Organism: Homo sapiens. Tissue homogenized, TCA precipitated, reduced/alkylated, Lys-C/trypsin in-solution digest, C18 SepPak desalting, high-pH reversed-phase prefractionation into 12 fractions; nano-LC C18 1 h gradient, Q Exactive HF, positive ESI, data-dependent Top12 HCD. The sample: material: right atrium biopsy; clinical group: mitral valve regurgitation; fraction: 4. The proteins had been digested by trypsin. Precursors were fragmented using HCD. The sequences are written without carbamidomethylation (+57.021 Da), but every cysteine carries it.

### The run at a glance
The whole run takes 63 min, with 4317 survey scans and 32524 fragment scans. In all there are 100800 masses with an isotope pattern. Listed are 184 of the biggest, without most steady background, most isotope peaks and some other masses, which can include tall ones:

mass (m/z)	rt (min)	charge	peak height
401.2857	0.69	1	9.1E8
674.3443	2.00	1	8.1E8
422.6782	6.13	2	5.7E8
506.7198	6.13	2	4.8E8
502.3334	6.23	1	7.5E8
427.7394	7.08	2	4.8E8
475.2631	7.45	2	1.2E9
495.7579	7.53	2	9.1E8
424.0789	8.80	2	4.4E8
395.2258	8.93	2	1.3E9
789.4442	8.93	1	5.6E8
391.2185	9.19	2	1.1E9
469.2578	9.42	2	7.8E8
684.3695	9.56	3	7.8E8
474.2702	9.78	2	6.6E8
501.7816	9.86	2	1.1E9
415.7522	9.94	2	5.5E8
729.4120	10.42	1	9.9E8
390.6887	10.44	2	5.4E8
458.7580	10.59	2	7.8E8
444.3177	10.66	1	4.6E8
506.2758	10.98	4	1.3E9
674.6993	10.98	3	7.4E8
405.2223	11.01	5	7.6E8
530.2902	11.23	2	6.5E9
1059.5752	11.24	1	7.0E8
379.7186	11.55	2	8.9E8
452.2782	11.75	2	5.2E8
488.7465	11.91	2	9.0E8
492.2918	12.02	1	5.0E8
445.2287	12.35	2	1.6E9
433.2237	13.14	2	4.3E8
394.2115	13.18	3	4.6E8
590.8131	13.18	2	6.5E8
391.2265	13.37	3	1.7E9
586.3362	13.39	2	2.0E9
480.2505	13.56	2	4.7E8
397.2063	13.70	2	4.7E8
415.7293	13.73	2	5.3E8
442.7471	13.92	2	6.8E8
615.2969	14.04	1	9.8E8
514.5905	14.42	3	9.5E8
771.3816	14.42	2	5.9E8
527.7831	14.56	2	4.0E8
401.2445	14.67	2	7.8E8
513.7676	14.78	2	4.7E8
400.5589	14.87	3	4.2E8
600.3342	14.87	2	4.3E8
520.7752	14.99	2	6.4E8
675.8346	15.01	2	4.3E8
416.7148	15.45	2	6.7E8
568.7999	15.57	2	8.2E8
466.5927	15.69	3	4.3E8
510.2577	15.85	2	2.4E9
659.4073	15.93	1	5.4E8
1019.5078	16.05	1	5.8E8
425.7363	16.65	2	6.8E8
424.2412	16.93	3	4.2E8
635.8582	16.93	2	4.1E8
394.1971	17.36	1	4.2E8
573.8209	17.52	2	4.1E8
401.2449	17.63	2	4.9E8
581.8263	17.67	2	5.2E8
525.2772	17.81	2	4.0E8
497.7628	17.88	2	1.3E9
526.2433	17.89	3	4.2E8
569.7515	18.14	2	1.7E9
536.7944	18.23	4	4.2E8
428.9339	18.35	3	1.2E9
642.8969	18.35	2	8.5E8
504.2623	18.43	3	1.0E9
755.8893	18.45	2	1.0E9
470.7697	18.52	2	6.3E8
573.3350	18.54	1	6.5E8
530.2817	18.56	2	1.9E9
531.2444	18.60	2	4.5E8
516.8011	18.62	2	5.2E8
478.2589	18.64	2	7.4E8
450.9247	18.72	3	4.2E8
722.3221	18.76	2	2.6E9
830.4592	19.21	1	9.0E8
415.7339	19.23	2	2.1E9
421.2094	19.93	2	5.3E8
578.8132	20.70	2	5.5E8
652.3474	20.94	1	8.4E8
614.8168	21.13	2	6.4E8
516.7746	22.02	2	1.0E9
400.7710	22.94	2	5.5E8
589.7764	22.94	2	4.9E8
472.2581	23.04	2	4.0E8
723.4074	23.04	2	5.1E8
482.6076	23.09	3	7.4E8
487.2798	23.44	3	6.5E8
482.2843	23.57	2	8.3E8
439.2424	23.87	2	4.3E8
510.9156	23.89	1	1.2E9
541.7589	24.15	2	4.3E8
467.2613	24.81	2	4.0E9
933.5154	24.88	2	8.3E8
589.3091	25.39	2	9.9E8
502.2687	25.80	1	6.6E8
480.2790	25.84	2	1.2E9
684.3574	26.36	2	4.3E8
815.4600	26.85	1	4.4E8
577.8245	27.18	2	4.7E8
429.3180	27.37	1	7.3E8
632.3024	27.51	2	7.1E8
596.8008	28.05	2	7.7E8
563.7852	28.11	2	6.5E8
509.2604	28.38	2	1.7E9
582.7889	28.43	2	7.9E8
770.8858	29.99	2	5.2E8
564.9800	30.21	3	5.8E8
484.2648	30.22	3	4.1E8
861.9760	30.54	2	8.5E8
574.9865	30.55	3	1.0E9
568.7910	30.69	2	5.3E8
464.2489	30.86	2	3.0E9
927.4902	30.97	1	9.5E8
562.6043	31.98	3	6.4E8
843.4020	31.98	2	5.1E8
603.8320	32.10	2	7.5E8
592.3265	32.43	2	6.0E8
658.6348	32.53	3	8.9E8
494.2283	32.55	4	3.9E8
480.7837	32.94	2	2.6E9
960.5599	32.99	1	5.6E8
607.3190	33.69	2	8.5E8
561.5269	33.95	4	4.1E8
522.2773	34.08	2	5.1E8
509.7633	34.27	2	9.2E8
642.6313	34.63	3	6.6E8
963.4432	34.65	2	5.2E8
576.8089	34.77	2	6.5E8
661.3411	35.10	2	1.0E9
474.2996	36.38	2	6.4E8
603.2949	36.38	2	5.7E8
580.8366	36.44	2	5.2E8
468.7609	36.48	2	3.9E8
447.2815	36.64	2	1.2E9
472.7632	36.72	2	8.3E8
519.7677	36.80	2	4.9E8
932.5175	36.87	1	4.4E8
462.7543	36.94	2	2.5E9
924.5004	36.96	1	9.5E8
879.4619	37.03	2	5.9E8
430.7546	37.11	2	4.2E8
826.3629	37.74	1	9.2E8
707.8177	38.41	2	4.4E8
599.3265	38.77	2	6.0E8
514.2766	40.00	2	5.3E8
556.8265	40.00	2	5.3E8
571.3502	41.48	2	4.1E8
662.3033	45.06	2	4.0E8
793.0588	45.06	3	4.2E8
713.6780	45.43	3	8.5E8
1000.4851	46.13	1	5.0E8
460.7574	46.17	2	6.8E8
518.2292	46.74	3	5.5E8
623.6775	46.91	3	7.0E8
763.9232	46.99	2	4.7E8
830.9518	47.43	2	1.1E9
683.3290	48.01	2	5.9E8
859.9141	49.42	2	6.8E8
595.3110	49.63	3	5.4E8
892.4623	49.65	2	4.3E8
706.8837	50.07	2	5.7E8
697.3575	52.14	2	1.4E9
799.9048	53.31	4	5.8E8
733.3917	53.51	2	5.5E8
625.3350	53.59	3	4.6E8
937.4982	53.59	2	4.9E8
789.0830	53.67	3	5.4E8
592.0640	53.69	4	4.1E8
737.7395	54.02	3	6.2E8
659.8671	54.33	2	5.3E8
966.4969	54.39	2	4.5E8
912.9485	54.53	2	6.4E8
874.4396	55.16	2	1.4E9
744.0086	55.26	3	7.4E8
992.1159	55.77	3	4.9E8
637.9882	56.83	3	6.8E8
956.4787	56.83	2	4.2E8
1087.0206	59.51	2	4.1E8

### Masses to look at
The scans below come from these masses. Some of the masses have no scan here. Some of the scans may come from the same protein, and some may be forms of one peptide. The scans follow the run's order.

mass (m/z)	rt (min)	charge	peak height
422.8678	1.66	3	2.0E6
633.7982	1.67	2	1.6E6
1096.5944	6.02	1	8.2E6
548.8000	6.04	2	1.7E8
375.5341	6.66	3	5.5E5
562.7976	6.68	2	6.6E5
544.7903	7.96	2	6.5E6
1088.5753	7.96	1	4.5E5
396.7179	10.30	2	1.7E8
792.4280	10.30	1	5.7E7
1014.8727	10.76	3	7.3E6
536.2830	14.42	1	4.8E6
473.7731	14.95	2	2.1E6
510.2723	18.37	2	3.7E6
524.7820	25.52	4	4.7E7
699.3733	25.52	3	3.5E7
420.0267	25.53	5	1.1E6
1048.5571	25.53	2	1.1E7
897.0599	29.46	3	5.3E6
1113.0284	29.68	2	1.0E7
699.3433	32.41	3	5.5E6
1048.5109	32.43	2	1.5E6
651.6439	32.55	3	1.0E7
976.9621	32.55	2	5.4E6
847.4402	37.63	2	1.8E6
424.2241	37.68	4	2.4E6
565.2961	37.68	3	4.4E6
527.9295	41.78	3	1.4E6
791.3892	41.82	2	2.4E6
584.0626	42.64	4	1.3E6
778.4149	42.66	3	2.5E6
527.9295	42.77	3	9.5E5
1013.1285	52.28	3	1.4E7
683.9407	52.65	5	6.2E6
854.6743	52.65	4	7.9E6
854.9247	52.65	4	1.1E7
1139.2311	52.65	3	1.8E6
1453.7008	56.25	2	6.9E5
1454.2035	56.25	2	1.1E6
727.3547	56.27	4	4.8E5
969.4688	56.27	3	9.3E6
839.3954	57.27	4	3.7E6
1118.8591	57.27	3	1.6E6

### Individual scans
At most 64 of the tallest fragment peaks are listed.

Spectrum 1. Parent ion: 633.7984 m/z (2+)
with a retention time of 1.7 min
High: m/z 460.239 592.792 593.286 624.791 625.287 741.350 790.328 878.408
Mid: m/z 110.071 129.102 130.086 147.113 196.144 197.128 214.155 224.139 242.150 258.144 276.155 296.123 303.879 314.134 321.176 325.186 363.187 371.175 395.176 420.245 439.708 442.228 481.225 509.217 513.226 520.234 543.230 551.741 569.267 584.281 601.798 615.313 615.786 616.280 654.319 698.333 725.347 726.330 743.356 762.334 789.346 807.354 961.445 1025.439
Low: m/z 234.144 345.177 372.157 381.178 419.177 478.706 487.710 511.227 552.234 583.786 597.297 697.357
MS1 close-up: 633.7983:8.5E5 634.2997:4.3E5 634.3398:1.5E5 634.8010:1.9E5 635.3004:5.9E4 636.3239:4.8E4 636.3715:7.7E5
Best candidate: QLM[Oxidation]HSGHPSEK
Match probability: 99%
Source protein: Spectrin beta chain, non-erythrocytic 1 (SPTBN1, Q01082)
Peaks accounted for:
- 460.239: y4
- 625.287: precursor-17^2
- 624.791: precursor-18^2
- 741.350: y7
- 878.408: y8
- 790.328: b7-17
- 214.155: a2
- 961.445: y9-64
- 654.319: y6
- 789.346: b7-18
- 363.187: y3
- 442.228: y4-18
- 147.113: y1
- 276.155: y2
- 1025.439: y9
- 129.102: y1-18
- 481.225: y9-64^2
- 439.708: y8^2
- 224.139: b2-18
- 601.798: precursor-64^2
- 110.071: Imm-H
- 807.354: b7
- 258.144: y2-18
- 314.134: int PSE
- 513.226: y9^2
- 551.741: b10-18^2
- 242.150: b2
- 296.123: int PSE-18
- 743.356: b7-64
- 130.086: y1-17
- 509.217: b4-17
- 325.186: b3-64
- 395.176: b7-18^2
- 371.175: y7^2
- 419.177: int HSGH
- 487.710: b9-17^2
- 552.234: b10-17^2
- 345.177: y3-18
- 372.157: b3-17
- 597.297: y5

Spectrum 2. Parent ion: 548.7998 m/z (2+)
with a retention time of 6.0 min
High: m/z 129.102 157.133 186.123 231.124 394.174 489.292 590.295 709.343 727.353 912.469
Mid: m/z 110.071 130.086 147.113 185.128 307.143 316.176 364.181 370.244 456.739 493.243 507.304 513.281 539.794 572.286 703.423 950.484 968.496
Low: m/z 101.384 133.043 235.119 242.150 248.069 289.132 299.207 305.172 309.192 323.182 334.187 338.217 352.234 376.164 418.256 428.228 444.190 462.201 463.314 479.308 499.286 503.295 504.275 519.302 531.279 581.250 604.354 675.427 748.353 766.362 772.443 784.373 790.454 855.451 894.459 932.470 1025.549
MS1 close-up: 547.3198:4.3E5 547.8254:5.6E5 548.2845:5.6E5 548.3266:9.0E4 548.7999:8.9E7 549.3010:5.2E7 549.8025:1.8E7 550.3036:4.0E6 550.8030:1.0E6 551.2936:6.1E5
Best candidate: ALGKHPVSCK
Match probability: 99%
Source protein: Hydroxyacyl-coenzyme A dehydrogenase, mitochondrial (HADH, Q16836)
Peaks accounted for:
- 590.295: y5
- 186.123: int GK
- 157.133: a2
- 912.469: y8
- 129.102: y1-18
- 727.353: y6
- 489.292: b5-18
- 394.174: y3
- 709.343: y6-18
- 456.739: y8^2
- 513.281: y9^2
- 307.143: y2
- 185.128: b2
- 147.113: y1
- 703.423: b7
- 110.071: Imm-H
- 364.181: y6^2
- 493.243: y4
- 507.304: b5
- 130.086: y1-17
- 539.794: precursor-18^2
- 572.286: y5-18
- 950.484: b9
- 370.244: b4
- 675.427: a7
- 248.069: int SC
- 790.454: b8
- 894.459: y8-18
- 235.119: int HP
- 479.308: a5
- 855.451: y7
- 289.132: y2-18
- 334.187: int HPV
- 772.443: b8-18
- 323.182: int GKH
- 444.190: int PVSC
- 428.228: y7^2
- 299.207: int LGK
- 242.150: b3
- 932.470: b9-18
- 604.354: b6
- 133.043: Imm-C(cam)
- 352.234: b4-18
- 376.164: y3-18
- 1025.549: y9
- 504.275: y9-18^2

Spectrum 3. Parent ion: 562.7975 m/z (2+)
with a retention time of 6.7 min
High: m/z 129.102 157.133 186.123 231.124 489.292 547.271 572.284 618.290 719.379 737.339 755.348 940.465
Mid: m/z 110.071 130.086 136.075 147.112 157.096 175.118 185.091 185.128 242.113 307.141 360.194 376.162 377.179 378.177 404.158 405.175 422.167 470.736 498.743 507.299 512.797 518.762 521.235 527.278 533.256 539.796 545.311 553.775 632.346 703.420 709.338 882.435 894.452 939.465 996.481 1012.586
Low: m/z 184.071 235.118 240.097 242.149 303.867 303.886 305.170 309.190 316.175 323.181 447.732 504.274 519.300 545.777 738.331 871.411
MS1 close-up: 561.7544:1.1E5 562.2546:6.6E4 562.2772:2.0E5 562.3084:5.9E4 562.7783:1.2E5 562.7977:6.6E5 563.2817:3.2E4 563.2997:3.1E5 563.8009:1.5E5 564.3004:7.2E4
Against scan 2, the neutral mass is about 28.00 Da heavier. The peaks in common include scan 2's b2, b3, b5, b7, y1 and y2. Moved by the same mass, divided by the ion's charge: scan 2's y3 to 422.167, y4 to 521.235, y5 to 618.290, y6 to 755.348, y6^2 to 378.177.
Best candidate: ALGKHPVS[Formyl]CK
Match probability: 90%
Source protein: Hydroxyacyl-coenzyme A dehydrogenase, mitochondrial (HADH, Q16836)
Peaks accounted for:
- 618.290: y5
- 129.102: y1-18
- 186.123: int GK
- 157.133: a2
- 489.292: b5-18
- 940.465: y8
- 755.348: y6
- 737.339: y6-18
- 110.071: Imm-H
- 470.736: y8^2
- 185.128: b2
- 527.278: y9^2
- 147.112: y1
- 404.158: y3-18
- 518.762: y9-17^2
- 378.177: y6^2
- 307.141: y2
- 422.167: y3
- 507.299: b5
- 130.086: y1-17
- 521.235: y4
- 703.420: b7
- 738.331: y6-17
- 242.149: b3
- 235.118: int HP
- 323.181: int GKH

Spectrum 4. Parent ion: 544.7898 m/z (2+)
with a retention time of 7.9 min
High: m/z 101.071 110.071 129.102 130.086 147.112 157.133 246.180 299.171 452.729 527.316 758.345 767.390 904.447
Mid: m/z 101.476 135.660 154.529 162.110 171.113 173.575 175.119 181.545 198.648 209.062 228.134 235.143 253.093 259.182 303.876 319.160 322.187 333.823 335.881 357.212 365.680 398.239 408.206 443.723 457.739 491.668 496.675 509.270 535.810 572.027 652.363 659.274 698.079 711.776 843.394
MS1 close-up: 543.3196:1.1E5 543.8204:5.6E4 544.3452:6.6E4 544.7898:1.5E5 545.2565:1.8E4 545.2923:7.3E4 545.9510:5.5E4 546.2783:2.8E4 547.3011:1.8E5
Best candidate: AIHDKDYVK
Match probability: 90%
Source protein: Alpha-aminoadipic semialdehyde synthase, mitochondrial (AASS, Q9UDR5)
Peaks accounted for:
- 452.729: y7^2
- 129.102: y1-18
- 147.112: y1
- 246.180: y2
- 157.133: a2
- 110.071: Imm-H
- 130.086: y1-17
- 767.390: y6
- 904.447: y7
- 322.187: b3
- 509.270: y8^2
- 253.093: int HD
- 443.723: y7-18^2
- 652.363: y5
- 843.394: b7

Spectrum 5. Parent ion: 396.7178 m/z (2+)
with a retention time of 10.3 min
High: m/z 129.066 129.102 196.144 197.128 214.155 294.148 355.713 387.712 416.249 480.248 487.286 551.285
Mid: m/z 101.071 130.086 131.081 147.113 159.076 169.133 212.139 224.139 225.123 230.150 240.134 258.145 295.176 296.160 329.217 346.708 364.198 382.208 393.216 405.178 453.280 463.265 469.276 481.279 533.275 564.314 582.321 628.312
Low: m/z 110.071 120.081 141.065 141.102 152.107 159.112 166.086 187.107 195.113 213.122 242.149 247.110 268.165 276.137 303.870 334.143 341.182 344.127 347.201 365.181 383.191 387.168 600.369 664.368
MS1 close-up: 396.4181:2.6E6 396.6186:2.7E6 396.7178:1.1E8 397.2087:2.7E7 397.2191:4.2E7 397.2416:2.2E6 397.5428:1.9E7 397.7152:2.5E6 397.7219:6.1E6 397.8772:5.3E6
Best candidate: QIASVM[Oxidation]K
Match probability: 99%
Source protein: Aspartate aminotransferase, cytoplasmic (GOT1, P17174)
Peaks accounted for:
- 487.286: y5-64
- 551.285: y5
- 480.248: y4
- 294.148: y2
- 214.155: a2
- 387.712: precursor-18^2
- 129.102: y1-18
- 416.249: y4-64
- 147.113: y1
- 230.150: y2-64
- 393.216: y3
- 481.279: b5-18
- 130.086: y1-17
- 224.139: b2-18
- 382.208: b4-18
- 225.123: b2-17
- 329.217: y3-64
- 295.176: b3-18
- 240.134: int ASV-18
- 533.275: y5-18
- 582.321: b6-64
- 258.145: int ASV
- 296.160: b3-17
- 101.071: a1
- 628.312: b6-18
- 405.178: int ASVM[Oxidation]
- 242.149: b2
- 600.369: y6-64
- 276.137: y2-18
- 334.143: int SVM[Oxidation]
- 664.368: y6
- 383.191: b4-17

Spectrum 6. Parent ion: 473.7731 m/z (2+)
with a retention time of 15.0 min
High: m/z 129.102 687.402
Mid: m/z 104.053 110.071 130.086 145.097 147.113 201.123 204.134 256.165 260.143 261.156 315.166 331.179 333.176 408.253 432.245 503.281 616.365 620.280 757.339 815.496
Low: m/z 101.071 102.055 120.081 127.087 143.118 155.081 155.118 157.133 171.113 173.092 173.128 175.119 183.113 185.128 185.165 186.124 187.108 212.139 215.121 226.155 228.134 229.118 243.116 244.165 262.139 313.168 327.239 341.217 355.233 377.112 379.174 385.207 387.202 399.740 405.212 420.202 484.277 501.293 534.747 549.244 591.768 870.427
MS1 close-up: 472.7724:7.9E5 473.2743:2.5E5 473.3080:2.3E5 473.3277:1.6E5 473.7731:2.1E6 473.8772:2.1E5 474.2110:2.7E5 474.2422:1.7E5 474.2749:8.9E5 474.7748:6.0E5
Best candidate: MKALAVEGK
Match probability: 99%
Source protein: Spectrin beta chain, non-erythrocytic 1 (SPTBN1, Q01082) (or a close relative)
Peaks accounted for:
- 129.102: y1-18
- 687.402: y7
- 204.134: y2
- 616.365: y6
- 503.281: y5
- 333.176: y3
- 104.053: Imm-M
- 815.496: y8
- 315.166: y3-18
- 256.165: int ALA
- 432.245: y4
- 147.113: y1
- 408.253: y8^2
- 260.143: b2
- 331.179: b3
- 201.123: int VE-28
- 130.086: y1-17
- 355.233: int ALAV
- 185.128: int AL
- 399.740: y8-17^2
- 171.113: int AV
- 186.124: y2-18
- 243.116: b2-17
- 313.168: b3-18
- 102.055: Imm-E
- 157.133: int AL-28
- 143.118: int AV-28
- 229.118: int VE
- 187.108: y2-17
Likely interfering peptide: TANDM[Oxidation]IHAENMR/3 at m/z 473.54, with b2 173.092, y1 175.119, y3 420.202, y4 549.244, y5 620.280, y6 757.339, y7 870.427

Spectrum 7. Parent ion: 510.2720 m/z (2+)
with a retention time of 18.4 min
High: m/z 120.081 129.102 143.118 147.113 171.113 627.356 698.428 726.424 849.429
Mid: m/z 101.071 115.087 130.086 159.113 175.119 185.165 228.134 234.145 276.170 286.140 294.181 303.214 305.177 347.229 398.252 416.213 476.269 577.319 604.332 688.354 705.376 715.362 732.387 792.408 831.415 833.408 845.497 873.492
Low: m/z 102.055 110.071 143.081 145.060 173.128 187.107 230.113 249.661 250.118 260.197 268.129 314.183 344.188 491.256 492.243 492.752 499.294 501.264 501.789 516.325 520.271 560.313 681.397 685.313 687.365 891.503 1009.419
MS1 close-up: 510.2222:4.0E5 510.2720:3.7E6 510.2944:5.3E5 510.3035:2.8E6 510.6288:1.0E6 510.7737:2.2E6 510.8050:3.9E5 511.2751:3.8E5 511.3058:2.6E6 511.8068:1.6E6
Best candidate: GLGSQTESLK
Match probability: 99%
Source protein: Disco-interacting protein 2 homolog C (DIP2C, Q9Y2E4)
Peaks accounted for:
- 143.118: a2
- 849.429: y8
- 129.102: y1-18
- 147.113: y1
- 171.113: b2
- 577.319: y5
- 130.086: y1-17
- 792.408: y7
- 831.415: y8-18
- 347.229: y3
- 705.376: y6
- 101.071: Imm-Q
- 688.354: y6-17
- 476.269: y4
- 416.213: y8-18^2
- 228.134: b3
- 501.264: precursor-18^2
- 260.197: y2
- 145.060: int GS
- 687.365: y6-18
- 102.055: Imm-E
- 230.113: int QT
- 344.188: y6-18^2

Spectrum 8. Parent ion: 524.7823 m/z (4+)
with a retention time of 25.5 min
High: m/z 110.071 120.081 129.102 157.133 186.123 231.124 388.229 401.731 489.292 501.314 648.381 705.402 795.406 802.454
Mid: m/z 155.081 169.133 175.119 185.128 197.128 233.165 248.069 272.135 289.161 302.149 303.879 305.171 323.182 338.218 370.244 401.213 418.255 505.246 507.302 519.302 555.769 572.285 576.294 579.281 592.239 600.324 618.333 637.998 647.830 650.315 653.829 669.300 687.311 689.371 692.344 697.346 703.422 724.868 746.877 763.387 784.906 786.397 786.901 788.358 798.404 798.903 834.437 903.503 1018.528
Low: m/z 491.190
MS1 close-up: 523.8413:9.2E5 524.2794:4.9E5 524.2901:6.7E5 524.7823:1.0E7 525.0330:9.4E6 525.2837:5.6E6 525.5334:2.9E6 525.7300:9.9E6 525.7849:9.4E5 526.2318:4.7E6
Against scan 2, this peptide measures about 999.52 Da heavier. Shared peaks include scan 2's b2, b4, b5 and b7.
Best candidate: ALGKHPVSCKDTPGFIVNR
Match probability: 99%
Source protein: Hydroxyacyl-coenzyme A dehydrogenase, mitochondrial (HADH, Q16836)
Peaks accounted for:
- 157.133: a2
- 388.229: y3
- 802.454: y7
- 501.314: y4
- 705.402: y6
- 795.406: y14^2
- 489.292: b5-18
- 401.731: y7^2
- 120.081: Imm-F
- 648.381: y5
- 186.123: int GK
- 110.071: Imm-H
- 289.161: y2
- 1018.528: y9
- 697.346: y12^2
- 185.128: b2
- 169.133: int PV-28
- 175.119: y1
- 903.503: y8
- 323.182: int GKH
- 155.081: int PG
- 507.302: b5
- 798.903: b15^2 M+1
- 197.128: int PV
- 272.135: y2-17
- 576.294: y15^3
- 798.404: b15^2
- 637.998: y17^3
- 302.149: int PGF
- 786.901: y14-17^2
- 248.069: int SC
- 786.397: y14-18^2
- 647.830: b12^2
- 572.285: int PVSCK
- 687.311: int PVSCKD
- 724.868: b14^2
- 746.877: y13^2
- 653.829: y11^2
- 370.244: b4
- 703.422: b7
- 491.190: int SCKD

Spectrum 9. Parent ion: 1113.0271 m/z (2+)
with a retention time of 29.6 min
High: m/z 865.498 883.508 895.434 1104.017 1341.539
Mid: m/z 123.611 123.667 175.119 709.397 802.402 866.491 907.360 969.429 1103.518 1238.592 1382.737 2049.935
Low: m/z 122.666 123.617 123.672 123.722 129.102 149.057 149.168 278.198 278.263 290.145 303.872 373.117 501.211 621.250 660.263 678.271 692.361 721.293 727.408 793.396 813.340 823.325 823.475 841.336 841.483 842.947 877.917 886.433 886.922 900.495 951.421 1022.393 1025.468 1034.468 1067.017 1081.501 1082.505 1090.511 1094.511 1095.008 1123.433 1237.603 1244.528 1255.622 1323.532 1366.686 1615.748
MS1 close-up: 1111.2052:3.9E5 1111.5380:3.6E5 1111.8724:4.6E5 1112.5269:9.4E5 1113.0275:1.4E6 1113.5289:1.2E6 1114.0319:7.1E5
Best candidate: FATDGEGYKPCDPQVIRDR via the M+1 peak
Match probability: 90%
Source protein: Spectrin beta chain, non-erythrocytic 1 (SPTBN1, Q01082)
Peaks accounted for:
- 883.508: y7
- 1341.539: b12
- 895.434: y15^2
- 1104.017: precursor-17^2
- 865.498: y7-18
- 175.119: y1
- 709.397: int PQVIRD
- 1103.518: precursor-18^2
- 802.402: y13^2
- 2049.935: b18
- 969.429: b9
- 1238.592: y10-17
- 886.922: y15-17^2
- 841.336: b8
- 823.325: b8-18
- 1255.622: y10
- 1323.532: b12-18
- 501.211: int KPCD
- 1025.468: b18^2
- 886.433: y15-18^2
- 692.361: y11^2
- 290.145: y2
- 813.340: a8
- 951.421: b9-18
- 678.271: b7
- 621.250: b6
- 1237.603: y10-18
- 1366.686: y11-17
- 660.263: b7-18
- 373.117: int PCD
- 793.396: y13-18^2

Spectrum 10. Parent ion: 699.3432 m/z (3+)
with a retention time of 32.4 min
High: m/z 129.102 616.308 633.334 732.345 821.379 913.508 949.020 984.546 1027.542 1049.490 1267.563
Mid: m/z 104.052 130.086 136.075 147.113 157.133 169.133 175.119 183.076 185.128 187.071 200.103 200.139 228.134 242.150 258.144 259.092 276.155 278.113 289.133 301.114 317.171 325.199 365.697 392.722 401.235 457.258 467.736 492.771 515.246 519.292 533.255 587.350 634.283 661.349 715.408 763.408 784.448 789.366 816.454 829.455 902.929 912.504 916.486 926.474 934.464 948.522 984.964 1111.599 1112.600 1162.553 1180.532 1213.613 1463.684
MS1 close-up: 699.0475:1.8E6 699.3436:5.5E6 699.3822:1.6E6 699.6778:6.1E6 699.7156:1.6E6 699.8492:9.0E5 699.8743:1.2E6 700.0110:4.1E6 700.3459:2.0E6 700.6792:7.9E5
Best candidate: KYNINPVSMDICKQEEK
Match probability: 99%
Source protein: Alpha-aminoadipic semialdehyde synthase, mitochondrial (AASS, Q9UDR5)
Peaks accounted for:
- 633.334: b5
- 129.102: y1-18
- 1267.563: y10
- 616.308: b5-17
- 821.379: y6
- 1049.490: y8
- 732.345: y12^2
- 934.464: y7
- 661.349: y5
- 1180.532: y9
- 1162.553: b10
- 789.366: y13^2
- 317.171: b5^2
- 147.113: y1
- 278.113: int YN
- 1463.684: y12
- 519.292: b4
- 258.144: y2-18
- 829.455: b7
- 276.155: y2
- 228.134: int NI
- 533.255: y4
- 634.283: y10^2
- 916.486: b8
- 467.736: y7^2
- 130.086: y1-17
- 259.092: int EE
- 136.075: Imm-Y
- 200.139: int NI-28
- 289.133: int CK
- 902.929: y15^2
- 515.246: y4-18
- 104.052: Imm-M
- 365.697: b6^2

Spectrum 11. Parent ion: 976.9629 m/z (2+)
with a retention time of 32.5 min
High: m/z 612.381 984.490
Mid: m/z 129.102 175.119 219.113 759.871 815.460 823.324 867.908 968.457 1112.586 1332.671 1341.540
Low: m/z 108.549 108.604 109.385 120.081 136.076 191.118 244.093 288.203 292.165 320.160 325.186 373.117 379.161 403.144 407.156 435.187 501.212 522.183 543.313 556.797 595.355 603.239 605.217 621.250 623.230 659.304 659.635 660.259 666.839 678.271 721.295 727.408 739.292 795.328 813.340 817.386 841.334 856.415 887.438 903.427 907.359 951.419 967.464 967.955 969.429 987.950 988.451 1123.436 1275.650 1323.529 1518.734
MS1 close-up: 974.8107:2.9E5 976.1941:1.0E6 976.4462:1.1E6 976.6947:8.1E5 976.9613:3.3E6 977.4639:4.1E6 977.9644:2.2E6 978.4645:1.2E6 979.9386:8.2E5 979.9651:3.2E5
Best candidate: FATDGEGYKPCDPQVIR
Match probability: 99%
Source protein: Spectrin beta chain, non-erythrocytic 1 (SPTBN1, Q01082)
Peaks accounted for:
- 612.381: y5
- 984.490: y8
- 1341.540: b12
- 1112.586: y9
- 759.871: y13^2
- 1332.671: y11
- 175.119: y1
- 823.324: b8-18
- 968.457: precursor-18^2 M+1
- 867.908: y15^2
- 219.113: b2
- 841.334: b8
- 969.429: b9
- 1275.650: y10
- 967.955: precursor-18^2
- 120.081: Imm-F
- 813.340: a8
- 678.271: b7
- 603.239: b6-18
- 191.118: a2
- 660.259: b7-18
- 556.797: y9^2
- 501.212: int KPCD
- 666.839: y11^2
- 621.250: b6
- 817.386: y14^2
- 288.203: y2
- 727.408: y6
- 887.438: y7
- 951.419: b9-18
- 292.165: a3
- 903.427: y16^2
- 595.355: y5-17
- 435.187: b4
- 407.156: int GEGY
- 136.076: Imm-Y
- 1518.734: y13
- 403.144: int TDGE
- 1323.529: b12-18
- 320.160: b3
- 967.464: y8-17
- 244.093: int GEG
- 325.186: int PQV
- 373.117: int PCD

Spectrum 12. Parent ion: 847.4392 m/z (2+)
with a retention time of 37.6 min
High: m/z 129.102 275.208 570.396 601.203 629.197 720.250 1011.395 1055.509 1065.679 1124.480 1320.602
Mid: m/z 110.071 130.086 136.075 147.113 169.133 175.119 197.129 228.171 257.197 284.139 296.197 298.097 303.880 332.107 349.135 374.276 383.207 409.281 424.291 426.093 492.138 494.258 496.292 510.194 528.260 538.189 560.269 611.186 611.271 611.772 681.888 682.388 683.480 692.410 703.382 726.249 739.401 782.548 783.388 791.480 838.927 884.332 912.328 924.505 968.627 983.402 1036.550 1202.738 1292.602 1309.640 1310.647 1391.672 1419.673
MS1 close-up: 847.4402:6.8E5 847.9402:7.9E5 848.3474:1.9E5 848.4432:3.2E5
Best candidate: TDDCHPWVLPVVKK
Match probability: 99%
Source protein: Aspartate aminotransferase, cytoplasmic (GOT1, P17174)
Peaks accounted for:
- 129.102: y1-18
- 1065.679: y9
- 1124.480: b9
- 629.197: b5
- 601.203: a5
- 275.208: y2
- 570.396: y5
- 1011.395: b8
- 1320.602: b11
- 110.071: Imm-H
- 228.171: int VK
- 1419.673: b12
- 147.113: y1
- 374.276: y3
- 912.328: b7
- 197.129: int PV
- 683.480: y6
- 383.207: int PWV
- 298.097: int CH
- 496.292: int PWVL
- 983.402: a8
- 296.197: int PVV
- 130.086: y1-17
- 611.772: b10^2 M+1
- 424.291: int PVVK
- 739.401: y12^2
- 169.133: int PV-28
- 968.627: y8
- 782.548: y7
- 682.388: y11^2 M+1
- 838.927: precursor-17^2
- 257.197: y2-18
- 492.138: b4
- 884.332: a7
- 692.410: int PWVLPV
- 284.139: int PW
- 611.271: b10^2
- 1292.602: a11
- 1202.738: y10
- 681.888: y11^2
- 611.186: b5-18
- 726.249: b6
- 1391.672: a12
- 409.281: int VLPV
- 332.107: b3

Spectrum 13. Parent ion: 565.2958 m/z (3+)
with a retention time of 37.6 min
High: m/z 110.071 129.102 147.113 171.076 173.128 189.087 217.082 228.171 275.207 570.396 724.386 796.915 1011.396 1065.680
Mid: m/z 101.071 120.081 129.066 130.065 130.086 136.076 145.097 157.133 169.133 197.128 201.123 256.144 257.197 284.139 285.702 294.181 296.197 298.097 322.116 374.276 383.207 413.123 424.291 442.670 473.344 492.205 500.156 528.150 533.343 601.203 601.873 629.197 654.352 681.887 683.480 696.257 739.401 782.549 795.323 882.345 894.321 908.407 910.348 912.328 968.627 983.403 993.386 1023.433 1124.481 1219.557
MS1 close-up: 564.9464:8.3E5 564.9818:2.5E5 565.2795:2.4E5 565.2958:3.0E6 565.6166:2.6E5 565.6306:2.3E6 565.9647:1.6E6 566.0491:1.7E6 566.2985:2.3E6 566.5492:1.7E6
The same neutral mass as scan 12, at another charge and at about the same time. Shared peaks include scan 12's y3, y5, y6, y7, y8, y9, y11^2 and y12^2.
Best candidate: TDDCHPWVLPVVKK
Match probability: 99%
Source protein: Aspartate aminotransferase, cytoplasmic (GOT1, P17174)
Peaks accounted for:
- 570.396: y5
- 129.102: y1-18
- 1065.680: y9
- 110.071: Imm-H
- 1011.396: b8
- 275.207: y2
- 796.915: y13^2
- 189.087: a2
- 147.113: y1
- 217.082: b2
- 228.171: int VK
- 285.702: y5^2
- 374.276: y3
- 739.401: y12^2
- 683.480: y6
- 912.328: b7
- 197.128: int PV
- 782.549: y7
- 296.197: int PVV
- 629.197: b5
- 130.086: y1-17
- 413.123: int DCH
- 284.139: int PW
- 968.627: y8
- 528.150: int DDCH
- 383.207: int PWV
- 601.203: a5
- 681.887: y11^2
- 424.291: int PVVK
- 1124.481: b9
- 298.097: int CH
- 983.403: a8
- 533.343: y9^2
- 993.386: b8-18
- 169.133: int PV-28
- 894.321: b7-18
- 257.197: y2-18
- 256.144: int PW-28
- 473.344: y4
- 601.873: y10^2

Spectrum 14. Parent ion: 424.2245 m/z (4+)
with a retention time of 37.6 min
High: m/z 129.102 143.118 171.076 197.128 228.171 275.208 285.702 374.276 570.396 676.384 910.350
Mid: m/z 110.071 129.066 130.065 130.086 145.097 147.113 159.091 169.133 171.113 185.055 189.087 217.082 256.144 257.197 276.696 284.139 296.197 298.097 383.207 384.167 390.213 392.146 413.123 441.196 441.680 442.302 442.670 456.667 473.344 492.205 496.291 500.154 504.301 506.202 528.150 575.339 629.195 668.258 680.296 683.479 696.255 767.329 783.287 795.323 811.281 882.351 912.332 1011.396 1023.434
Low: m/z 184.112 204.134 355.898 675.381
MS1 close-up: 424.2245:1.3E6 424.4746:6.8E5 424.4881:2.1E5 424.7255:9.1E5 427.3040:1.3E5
Same neutral mass as scan 13, in a different charge state and at about the same time. Shared peaks include scan 13's b8, y1, y2, y3, y4, y5, y5^2 and y6.
Best candidate: TDDCHPWVLPVVKK
Match probability: 99%
Source protein: Aspartate aminotransferase, cytoplasmic (GOT1, P17174)
Peaks accounted for:
- 570.396: y5
- 129.102: y1-18
- 374.276: y3
- 275.208: y2
- 285.702: y5^2
- 147.113: y1
- 296.197: int PVV
- 189.087: a2
- 1011.396: b8
- 473.344: y4
- 110.071: Imm-H
- 912.332: b7
- 217.082: b2
- 528.150: int DDCH
- 683.479: y6
- 383.207: int PWV
- 413.123: int DCH
- 130.086: y1-17
- 257.197: y2-18
- 496.291: int PWVL
- 159.091: Imm-W
- 456.667: b7^2
- 629.195: b5
- 506.202: b8^2
- 355.898: y9^3

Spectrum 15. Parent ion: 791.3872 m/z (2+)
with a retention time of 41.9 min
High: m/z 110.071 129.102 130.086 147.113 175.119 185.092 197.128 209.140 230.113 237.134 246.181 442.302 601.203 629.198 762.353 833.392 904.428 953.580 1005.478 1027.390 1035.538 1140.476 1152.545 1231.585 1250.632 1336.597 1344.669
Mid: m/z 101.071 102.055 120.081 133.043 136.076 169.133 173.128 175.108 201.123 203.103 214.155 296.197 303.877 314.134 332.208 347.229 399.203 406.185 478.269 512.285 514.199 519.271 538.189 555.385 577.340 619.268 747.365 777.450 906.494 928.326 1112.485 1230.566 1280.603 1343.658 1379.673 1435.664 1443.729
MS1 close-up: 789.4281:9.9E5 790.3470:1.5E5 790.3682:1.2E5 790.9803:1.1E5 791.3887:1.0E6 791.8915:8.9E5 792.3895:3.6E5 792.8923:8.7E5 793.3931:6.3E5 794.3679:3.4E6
Best candidate: TTESQEETVVMSLK
Match probability: 85%
Peaks accounted for:
- 129.102: y1-18
- 147.113: y1
- 130.086: y1-17
- 185.092: b2-18
- 1250.632: y11
- 1035.538: y9
- 906.494: y8
- 203.103: b2
- 101.071: Imm-Q
- 478.269: y4
- 577.340: y5
- 175.108: a2
- 347.229: y3
- 314.134: b3-18
- 1435.664: b13
- 102.055: Imm-E
- 777.450: y7
- 1379.673: y12

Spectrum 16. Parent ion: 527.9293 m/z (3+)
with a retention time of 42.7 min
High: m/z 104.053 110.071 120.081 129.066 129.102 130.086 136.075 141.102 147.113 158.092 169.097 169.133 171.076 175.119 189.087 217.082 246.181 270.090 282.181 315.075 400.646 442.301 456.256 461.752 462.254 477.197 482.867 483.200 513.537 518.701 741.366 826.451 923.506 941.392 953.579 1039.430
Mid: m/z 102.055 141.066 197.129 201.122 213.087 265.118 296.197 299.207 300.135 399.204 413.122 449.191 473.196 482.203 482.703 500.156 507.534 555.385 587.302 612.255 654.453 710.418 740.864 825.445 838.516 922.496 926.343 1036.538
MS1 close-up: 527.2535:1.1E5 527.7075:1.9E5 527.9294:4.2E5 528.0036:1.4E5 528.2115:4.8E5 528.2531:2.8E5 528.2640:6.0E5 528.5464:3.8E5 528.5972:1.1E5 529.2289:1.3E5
Compared with scan 13, the neutral mass is about 112.10 Da lighter. The peaks in common include that scan's b2 and y1. Shifted by that mass, divided by the ion's charge: that scan's y9 to 953.579 (y8 here), y13^2 to 740.864 (y12^2 here).
Best candidate: TDDCHPW[Oxidation]VLPVVK
Match probability: 65%
Runners-up: TDDCHP[Oxidation]WVLPVVK (prob. 5%)
Source protein: Aspartate aminotransferase, cytoplasmic (GOT1, P17174), if the peptide is right
Peaks accounted for (top candidate):
- 110.071: Imm-H
- 442.301: y4
- 953.579: y8
- 147.113: y1
- 129.102: y1-18
- 246.181: y2
- 130.086: y1-17
- 189.087: a2
- 217.082: b2
- 741.366: y12^2 M+1
- 413.122: int DCH
- 654.453: y6
- 399.204: int PW[Oxidation]V
- 740.864: y12^2
- 296.197: int PVV
- 555.385: y5

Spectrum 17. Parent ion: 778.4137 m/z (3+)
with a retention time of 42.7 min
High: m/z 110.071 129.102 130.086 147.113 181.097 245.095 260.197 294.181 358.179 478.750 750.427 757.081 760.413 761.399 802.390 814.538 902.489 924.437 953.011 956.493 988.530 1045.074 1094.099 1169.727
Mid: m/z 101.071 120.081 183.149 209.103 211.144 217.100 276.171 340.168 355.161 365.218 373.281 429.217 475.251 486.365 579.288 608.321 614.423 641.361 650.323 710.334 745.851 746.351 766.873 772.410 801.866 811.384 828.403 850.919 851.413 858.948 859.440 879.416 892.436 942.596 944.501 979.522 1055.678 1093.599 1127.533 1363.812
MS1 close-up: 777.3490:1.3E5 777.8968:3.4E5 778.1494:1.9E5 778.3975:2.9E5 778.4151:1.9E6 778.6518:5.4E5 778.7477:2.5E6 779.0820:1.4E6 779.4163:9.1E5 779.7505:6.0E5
Best candidate: M[Oxidation]PLATSTDHGHNLQTVQLLIK
Match probability: 99%
Source protein: Spectrin beta chain, non-erythrocytic 1 (SPTBN1, Q01082)
Peaks accounted for:
- 988.530: y18^2
- 953.011: y17^2
- 358.179: b3
- 245.095: b2
- 147.113: y1
- 129.102: y1-18
- 757.081: precursor-64^3
- 260.197: y2
- 110.071: Imm-H
- 181.097: b2-64
- 1045.074: y19^2
- 294.181: b3-64
- 902.489: y16^2
- 1169.727: y10
- 924.437: b17^2
- 130.086: y1-17
- 1094.099: y20^2 M+1
- 814.538: y7
- 942.596: y8
- 429.217: b4
- 373.281: y3
- 183.149: int PL-28
- 772.410: precursor-18^3
- 1093.599: y20^2
- 614.423: y5
- 217.100: a2
- 101.071: Imm-Q
- 979.522: y18-18^2
- 486.365: y4
- 340.168: b3-18
- 211.144: int PL
- 944.501: y17-17^2
- 1055.678: y9
- 801.866: b15-18^2
- 365.218: b4-64
- 1363.812: y12

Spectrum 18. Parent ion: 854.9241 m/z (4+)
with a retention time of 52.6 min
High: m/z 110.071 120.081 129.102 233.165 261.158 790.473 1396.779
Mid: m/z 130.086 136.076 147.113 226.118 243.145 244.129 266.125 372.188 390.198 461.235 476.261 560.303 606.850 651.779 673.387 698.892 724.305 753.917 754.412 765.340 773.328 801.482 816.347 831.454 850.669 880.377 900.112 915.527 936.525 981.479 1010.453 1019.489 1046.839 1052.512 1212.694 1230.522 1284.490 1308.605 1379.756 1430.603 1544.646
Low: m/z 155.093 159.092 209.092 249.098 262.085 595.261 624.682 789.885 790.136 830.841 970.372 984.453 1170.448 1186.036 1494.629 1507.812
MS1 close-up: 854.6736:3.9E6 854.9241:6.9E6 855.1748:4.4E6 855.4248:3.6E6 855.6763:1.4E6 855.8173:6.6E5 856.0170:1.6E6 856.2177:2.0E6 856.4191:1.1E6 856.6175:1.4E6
Best candidate: FIVDGWHEMDAENPLHQPSPSLNKLVAENK via the M+1 peak
Match probability: 99%
Source protein: Hydroxyacyl-coenzyme A dehydrogenase, mitochondrial (HADH, Q16836)
Peaks accounted for:
- 233.165: a2
- 120.081: Imm-F
- 261.158: b2
- 1396.779: y13
- 110.071: Imm-H
- 129.102: y1-18
- 673.387: y6
- 560.303: y5
- 461.235: y4
- 266.125: int HQ
- 1052.512: b28^3
- 754.412: y14-17^2
- 226.118: int QP
- 698.892: y13^2
- 831.454: y15^2
- 606.850: y11^2
- 1544.646: b13
- 1212.694: y11
- 900.112: y24^3
- 936.525: y17^2
- 915.527: y8
- 147.113: y1
- 1010.453: b17^2
- 801.482: y7
- 753.917: y14-18^2
- 476.261: int PLHQ
- 243.145: y2-18
- 244.129: y2-17
- 1430.603: b12
- 1379.756: y13-17
- 1019.489: y27^3
- 130.086: y1-17
- 390.198: y3
- 372.188: y3-18
- 1230.522: b10
- 624.682: y17^3
- 984.453: b8
- 1507.812: y14-17
- 159.092: Imm-W

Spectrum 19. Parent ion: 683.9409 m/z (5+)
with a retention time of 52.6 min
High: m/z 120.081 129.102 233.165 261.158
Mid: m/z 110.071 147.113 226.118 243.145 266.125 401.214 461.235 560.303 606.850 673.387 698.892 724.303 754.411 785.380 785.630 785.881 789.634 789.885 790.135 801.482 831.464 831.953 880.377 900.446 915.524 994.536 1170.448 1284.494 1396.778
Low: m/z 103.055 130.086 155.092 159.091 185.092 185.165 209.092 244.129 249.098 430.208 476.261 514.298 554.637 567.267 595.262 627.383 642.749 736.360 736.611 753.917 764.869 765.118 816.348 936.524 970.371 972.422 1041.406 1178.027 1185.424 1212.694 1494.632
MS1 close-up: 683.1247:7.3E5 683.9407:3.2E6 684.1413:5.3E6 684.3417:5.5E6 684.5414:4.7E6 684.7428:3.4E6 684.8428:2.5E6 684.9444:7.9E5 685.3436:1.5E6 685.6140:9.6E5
Best candidate: FIVDGWHEMDAENPLHQPSPSLNKLVAENK
Match probability: 90%
Source protein: Hydroxyacyl-coenzyme A dehydrogenase, mitochondrial (HADH, Q16836)
Peaks accounted for:
- 233.165: a2
- 120.081: Imm-F
- 261.158: b2
- 129.102: y1-18
- 110.071: Imm-H
- 673.387: y6
- 560.303: y5
- 461.235: y4
- 226.118: int QP
- 266.125: int HQ
- 698.892: y13^2
- 754.411: y14-17^2
- 1396.778: y13
- 606.850: y11^2
- 915.524: y8
- 147.113: y1
- 801.482: y7
- 243.145: y2-18
- 159.091: Imm-W
- 1212.694: y11
- 244.129: y2-17
- 753.917: y14-18^2
- 936.524: y17^2
- 130.086: y1-17
- 554.637: y15^3
- 476.261: int PLHQ
- 185.092: int PS
Likely interfering peptide: DTGTYGFLLPER/2 at m/z 684.84, with y3 401.214, y4 514.298, y5 627.383, y8 994.536

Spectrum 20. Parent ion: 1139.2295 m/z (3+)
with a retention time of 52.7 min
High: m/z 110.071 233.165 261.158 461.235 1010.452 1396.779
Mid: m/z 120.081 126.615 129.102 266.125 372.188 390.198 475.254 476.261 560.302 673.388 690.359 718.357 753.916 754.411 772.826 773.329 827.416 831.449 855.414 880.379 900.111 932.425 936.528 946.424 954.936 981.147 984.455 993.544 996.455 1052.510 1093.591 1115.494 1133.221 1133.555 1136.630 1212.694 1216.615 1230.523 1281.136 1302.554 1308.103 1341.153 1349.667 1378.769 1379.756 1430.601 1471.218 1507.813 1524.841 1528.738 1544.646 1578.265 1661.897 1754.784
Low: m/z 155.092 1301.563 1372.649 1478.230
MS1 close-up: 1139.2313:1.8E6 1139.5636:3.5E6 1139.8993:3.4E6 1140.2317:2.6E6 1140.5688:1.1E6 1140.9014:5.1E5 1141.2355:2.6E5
The same neutral mass as scan 19, at another charge and at about the same time. Recurring here: that scan's b2, y4, y5, y6, y11, y13 and y17^2.
Best candidate: FIVDGWHEMDAENPLHQPSPSLNKLVAENK
Match probability: 99%
Source protein: Hydroxyacyl-coenzyme A dehydrogenase, mitochondrial (HADH, Q16836)
Peaks accounted for:
- 1396.779: y13
- 1010.452: b17^2
- 110.071: Imm-H
- 261.158: b2
- 233.165: a2
- 461.235: y4
- 1544.646: b13
- 1133.555: precursor-17^3
- 946.424: b16^2
- 1349.667: y24^2
- 1507.813: y14-17
- 266.125: int HQ
- 936.528: y17^2
- 1754.784: b15
- 831.449: y15^2
- 1230.523: b10
- 1212.694: y11
- 855.414: b7
- 1052.510: y28^3
- 984.455: b8
- 560.302: y5
- 773.329: b13^2 M+1
- 754.411: y14-17^2
- 1430.601: b12
- 1281.136: y23^2
- 120.081: Imm-F
- 1379.756: y13-17
- 772.826: b13^2
- 1216.615: y22^2
- 1093.591: y20^2
- 690.359: a6
- 129.102: y1-18
- 673.388: y6
- 476.261: int PLHQ
- 1133.221: precursor-18^3
- 753.916: y14-18^2
- 1578.265: b28^2
- 390.198: y3
- 1661.897: y15
- 1378.769: y13-18
- 1524.841: y14
- 993.544: y18^2
- 1341.153: y24-17^2
- 827.416: a7
- 1528.738: y27^2
- 1115.494: b9
- 1308.103: b23^2
- 718.357: b6
- 372.188: y3-18
- 475.254: b4
- 1471.218: y26^2
- 1301.563: b11
- 1478.230: b26^2

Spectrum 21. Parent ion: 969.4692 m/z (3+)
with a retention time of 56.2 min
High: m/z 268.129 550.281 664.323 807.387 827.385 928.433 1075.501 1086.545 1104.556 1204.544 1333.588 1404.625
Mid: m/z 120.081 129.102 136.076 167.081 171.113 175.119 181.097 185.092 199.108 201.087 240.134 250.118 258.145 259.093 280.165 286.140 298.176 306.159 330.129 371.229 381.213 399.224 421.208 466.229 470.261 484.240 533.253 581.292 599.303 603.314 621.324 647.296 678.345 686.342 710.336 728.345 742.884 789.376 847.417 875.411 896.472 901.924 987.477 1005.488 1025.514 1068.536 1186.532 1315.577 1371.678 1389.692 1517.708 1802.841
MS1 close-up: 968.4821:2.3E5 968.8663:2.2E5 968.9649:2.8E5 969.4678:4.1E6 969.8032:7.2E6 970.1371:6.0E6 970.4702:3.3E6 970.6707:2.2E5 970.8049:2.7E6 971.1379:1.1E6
Best candidate: EKYSIGEPTVPSTLAEEFTYNPFMR
Match probability: 99%
Source protein: Hydroxyacylglutathione hydrolase, mitochondrial (HAGH, Q16775)
Peaks accounted for:
- 928.433: y7
- 1075.501: y8
- 827.385: y6
- 550.281: y4
- 664.323: y5
- 1104.556: b10
- 1204.544: y9
- 1333.588: y10
- 1404.625: y11
- 807.387: b7
- 268.129: int PST-18
- 1086.545: b10-18
- 181.097: int PT-18
- 599.303: int PSTLAE
- 175.119: y1
- 280.165: int PTV-18
- 789.376: b7-18
- 286.140: int PST
- 470.261: int PSTLA
- 240.134: b2-18
- 533.253: y4-17
- 399.224: int PSTL
- 120.081: Imm-F
- 1802.841: y15
- 201.087: int AE
- 298.176: int PTV
- 199.108: int PT
- 603.314: b5-18
- 1315.577: y10-18
- 901.924: y15^2
- 136.076: Imm-Y
- 306.159: y2
- 987.477: b9-18
- 258.145: b2
- 259.093: int EE
- 647.296: y5-17
- 330.129: int AEE
- 621.324: b5
- 1186.532: y9-18
- 1005.488: b9
- 1371.678: b13-18
- 1517.708: y12
- 1389.692: b13
- 421.208: b3
- 742.884: b14-18^2
- 686.342: b13-18^2
- 167.081: int PS-18
- 678.345: b6
- 185.092: int PS
- 171.113: int IG

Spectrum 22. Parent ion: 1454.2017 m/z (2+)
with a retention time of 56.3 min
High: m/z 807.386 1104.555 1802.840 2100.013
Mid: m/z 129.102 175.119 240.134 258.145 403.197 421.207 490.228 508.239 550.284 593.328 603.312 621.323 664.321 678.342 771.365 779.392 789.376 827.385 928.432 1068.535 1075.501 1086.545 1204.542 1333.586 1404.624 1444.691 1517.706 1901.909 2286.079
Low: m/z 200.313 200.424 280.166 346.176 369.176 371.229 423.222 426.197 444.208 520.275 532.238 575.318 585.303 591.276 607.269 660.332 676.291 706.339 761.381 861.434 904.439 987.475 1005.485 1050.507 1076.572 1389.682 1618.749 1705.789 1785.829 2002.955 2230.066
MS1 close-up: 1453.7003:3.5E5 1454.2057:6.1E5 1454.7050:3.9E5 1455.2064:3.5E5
Best candidate: EKYSIGEPTVPSTLAEEFTYNPFMR via the M+1 peak
Match probability: 99%
Source protein: Hydroxyacylglutathione hydrolase, mitochondrial (HAGH, Q16775)
Peaks accounted for:
- 1802.840: y15
- 2100.013: y18
- 807.386: b7
- 1104.555: b10
- 789.376: b7-18
- 1086.545: b10-18
- 550.284: y4
- 2286.079: y20
- 1404.624: y11
- 240.134: b2-18
- 603.312: b5-18
- 421.207: b3
- 621.323: b5
- 1075.501: y8
- 258.145: b2
- 1204.542: y9
- 664.321: y5
- 1444.691: precursor-18^2
- 508.239: b4
- 928.432: y7
- 1333.586: y10
- 593.328: a5
- 175.119: y1
- 678.342: b6
- 1901.909: y16
- 827.385: y6
- 1517.706: y12
- 490.228: b4-18
- 403.197: b3-18
- 779.392: a7
- 1050.507: y18^2
- 1005.485: b9
- 987.475: b9-18
- 1618.749: y13
- 1705.789: y14
- 1389.682: b13
- 904.439: b8
- 660.332: b6-18
- 2002.955: y17

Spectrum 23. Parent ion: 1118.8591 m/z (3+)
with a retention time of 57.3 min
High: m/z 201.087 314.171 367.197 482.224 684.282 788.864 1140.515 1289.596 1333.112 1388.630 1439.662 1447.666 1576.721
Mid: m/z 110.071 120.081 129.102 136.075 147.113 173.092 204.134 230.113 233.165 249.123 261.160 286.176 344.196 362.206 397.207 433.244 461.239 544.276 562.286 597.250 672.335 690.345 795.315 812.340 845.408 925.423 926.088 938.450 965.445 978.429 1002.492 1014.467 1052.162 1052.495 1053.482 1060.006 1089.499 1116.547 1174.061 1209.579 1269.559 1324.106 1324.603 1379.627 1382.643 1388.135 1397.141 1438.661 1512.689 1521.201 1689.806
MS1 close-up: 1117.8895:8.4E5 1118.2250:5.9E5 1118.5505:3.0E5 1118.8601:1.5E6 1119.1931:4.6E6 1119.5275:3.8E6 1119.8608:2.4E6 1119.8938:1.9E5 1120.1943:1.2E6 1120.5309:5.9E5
Best candidate: AELFTQSCADLDKWLHGLESQIQSDDYGK
Match probability: 99%
Source protein: Spectrin beta chain, non-erythrocytic 1 (SPTBN1, Q01082)
Peaks accounted for:
- 201.087: b2
- 314.171: b3
- 1439.662: y13
- 1333.112: y23^2
- 367.197: y3
- 1447.666: y25^2
- 684.282: y6
- 1140.515: y10
- 1388.630: y24-17^2
- 482.224: y4
- 1576.721: y14
- 788.864: y14^2
- 1289.596: y22^2
- 812.340: y7
- 173.092: a2
- 1269.559: y11
- 1002.492: y17^2
- 204.134: y2
- 925.423: y8
- 120.081: Imm-F
- 1052.495: y27^3 M+1
- 1116.547: y19^2
- 1209.579: y21^2
- 233.165: int LF-28
- 1521.201: y26^2
- 433.244: a4
- 129.102: y1-18
- 1397.141: y24^2
- 461.239: b4
- 1324.603: y23-17^2
- 110.071: Imm-H
- 1174.061: y20^2
- 597.250: y5
- 562.286: b5
- 1382.643: y12
- 544.276: b5-18
- 261.160: int LF
- 1014.467: y26^3
- 795.315: y7-17
- 1438.661: y25-18^2
- 249.123: int FT
- 286.176: a3
- 147.113: y1
- 1512.689: y26-17^2
- 230.113: int TQ
- 1689.806: y15
- 344.196: int LFT-18
- 672.335: b6-18
- 1060.006: y18^2
- 1053.482: y9
- 1052.162: y27^3
- 1324.106: y23-18^2
- 690.345: b6
- 362.206: int LFT
- 1388.135: y24-18^2
- 845.408: y15^2
- 136.075: Imm-Y
- 938.450: y16^2

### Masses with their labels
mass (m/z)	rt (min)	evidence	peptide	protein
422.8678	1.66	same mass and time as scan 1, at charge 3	QLM[Oxidation]HSGHPSEK	SPTBN1
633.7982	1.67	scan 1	QLM[Oxidation]HSGHPSEK	SPTBN1
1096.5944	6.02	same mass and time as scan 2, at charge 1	ALGKHPVSCK	HADH
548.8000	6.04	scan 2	ALGKHPVSCK	HADH
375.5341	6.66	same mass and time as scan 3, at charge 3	ALGKHPVS[Formyl]CK	HADH
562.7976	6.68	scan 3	ALGKHPVS[Formyl]CK	HADH
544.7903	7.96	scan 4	AIHDKDYVK	AASS
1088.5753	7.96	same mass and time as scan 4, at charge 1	AIHDKDYVK	AASS
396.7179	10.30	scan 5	QIASVM[Oxidation]K	GOT1
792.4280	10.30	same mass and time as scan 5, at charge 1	QIASVM[Oxidation]K	GOT1
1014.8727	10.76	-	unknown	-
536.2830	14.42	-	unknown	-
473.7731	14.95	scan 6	MKALAVEGK	SPTBN1 (or a close relative)
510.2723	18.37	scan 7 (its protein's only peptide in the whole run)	GLGSQTESLK	DIP2C (rests on one peptide)
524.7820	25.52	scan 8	ALGKHPVSCKDTPGFIVNR	HADH
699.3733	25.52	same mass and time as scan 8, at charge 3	ALGKHPVSCKDTPGFIVNR	HADH
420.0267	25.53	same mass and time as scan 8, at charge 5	ALGKHPVSCKDTPGFIVNR	HADH
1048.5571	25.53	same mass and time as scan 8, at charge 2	ALGKHPVSCKDTPGFIVNR	HADH
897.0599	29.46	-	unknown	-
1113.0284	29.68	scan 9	FATDGEGYKPCDPQVIRDR via the M+1 peak	SPTBN1
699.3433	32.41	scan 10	KYNINPVSMDICKQEEK	AASS
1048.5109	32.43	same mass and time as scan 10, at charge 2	KYNINPVSMDICKQEEK	AASS
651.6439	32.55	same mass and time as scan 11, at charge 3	FATDGEGYKPCDPQVIR	SPTBN1
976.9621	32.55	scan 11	FATDGEGYKPCDPQVIR	SPTBN1
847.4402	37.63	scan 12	TDDCHPWVLPVVKK	GOT1
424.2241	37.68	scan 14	TDDCHPWVLPVVKK	GOT1
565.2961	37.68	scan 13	TDDCHPWVLPVVKK	GOT1
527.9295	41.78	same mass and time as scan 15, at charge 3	TTESQEETVVMSLK	-
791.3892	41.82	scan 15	TTESQEETVVMSLK	-
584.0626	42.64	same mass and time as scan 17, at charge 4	M[Oxidation]PLATSTDHGHNLQTVQLLIK	SPTBN1
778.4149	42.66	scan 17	M[Oxidation]PLATSTDHGHNLQTVQLLIK	SPTBN1
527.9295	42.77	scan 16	TDDCHPW[Oxidation]VLPVVK (uncertain)	GOT1, if the peptide is right
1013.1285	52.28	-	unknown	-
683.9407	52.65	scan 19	FIVDGWHEMDAENPLHQPSPSLNKLVAENK	HADH
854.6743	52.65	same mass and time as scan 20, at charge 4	FIVDGWHEMDAENPLHQPSPSLNKLVAENK	HADH
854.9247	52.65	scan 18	FIVDGWHEMDAENPLHQPSPSLNKLVAENK via the M+1 peak	HADH
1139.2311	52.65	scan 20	FIVDGWHEMDAENPLHQPSPSLNKLVAENK	HADH
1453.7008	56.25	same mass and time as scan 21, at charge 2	EKYSIGEPTVPSTLAEEFTYNPFMR	HAGH
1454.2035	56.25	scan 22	EKYSIGEPTVPSTLAEEFTYNPFMR via the M+1 peak	HAGH
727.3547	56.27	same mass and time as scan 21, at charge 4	EKYSIGEPTVPSTLAEEFTYNPFMR	HAGH
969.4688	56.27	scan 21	EKYSIGEPTVPSTLAEEFTYNPFMR	HAGH
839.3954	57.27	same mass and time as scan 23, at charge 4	AELFTQSCADLDKWLHGLESQIQSDDYGK	SPTBN1
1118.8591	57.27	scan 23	AELFTQSCADLDKWLHGLESQIQSDDYGK	SPTBN1

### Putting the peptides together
- Scans 1, 6, 9, 11, 17 and 23: 6 peptides of Spectrin beta chain, non-erythrocytic 1 (SPTBN1, Q01082). These scans cover residues 280-288, 594-612, 914-924, 1382-1410 and 1505-1525 of its 2364 residues. 1 of the peptides could also come from a close relative.
- Scans 2, 3, 8, 18, 19 and 20: 3 peptides of Hydroxyacyl-coenzyme A dehydrogenase, mitochondrial (HADH, Q16836). These scans cover residues 203-221 and 272-301 of its 314 residues.
- Scans 4 and 10: 2 peptides of Alpha-aminoadipic semialdehyde synthase, mitochondrial (AASS, Q9UDR5). These scans cover residues 66-74 and 523-539 of its 926 residues.
- Scans 5, 12, 13 and 14: 2 peptides of Aspartate aminotransferase, cytoplasmic (GOT1, P17174). These scans cover residues 43-56 and 208-214 of its 413 residues. Scan 16 may belong here too.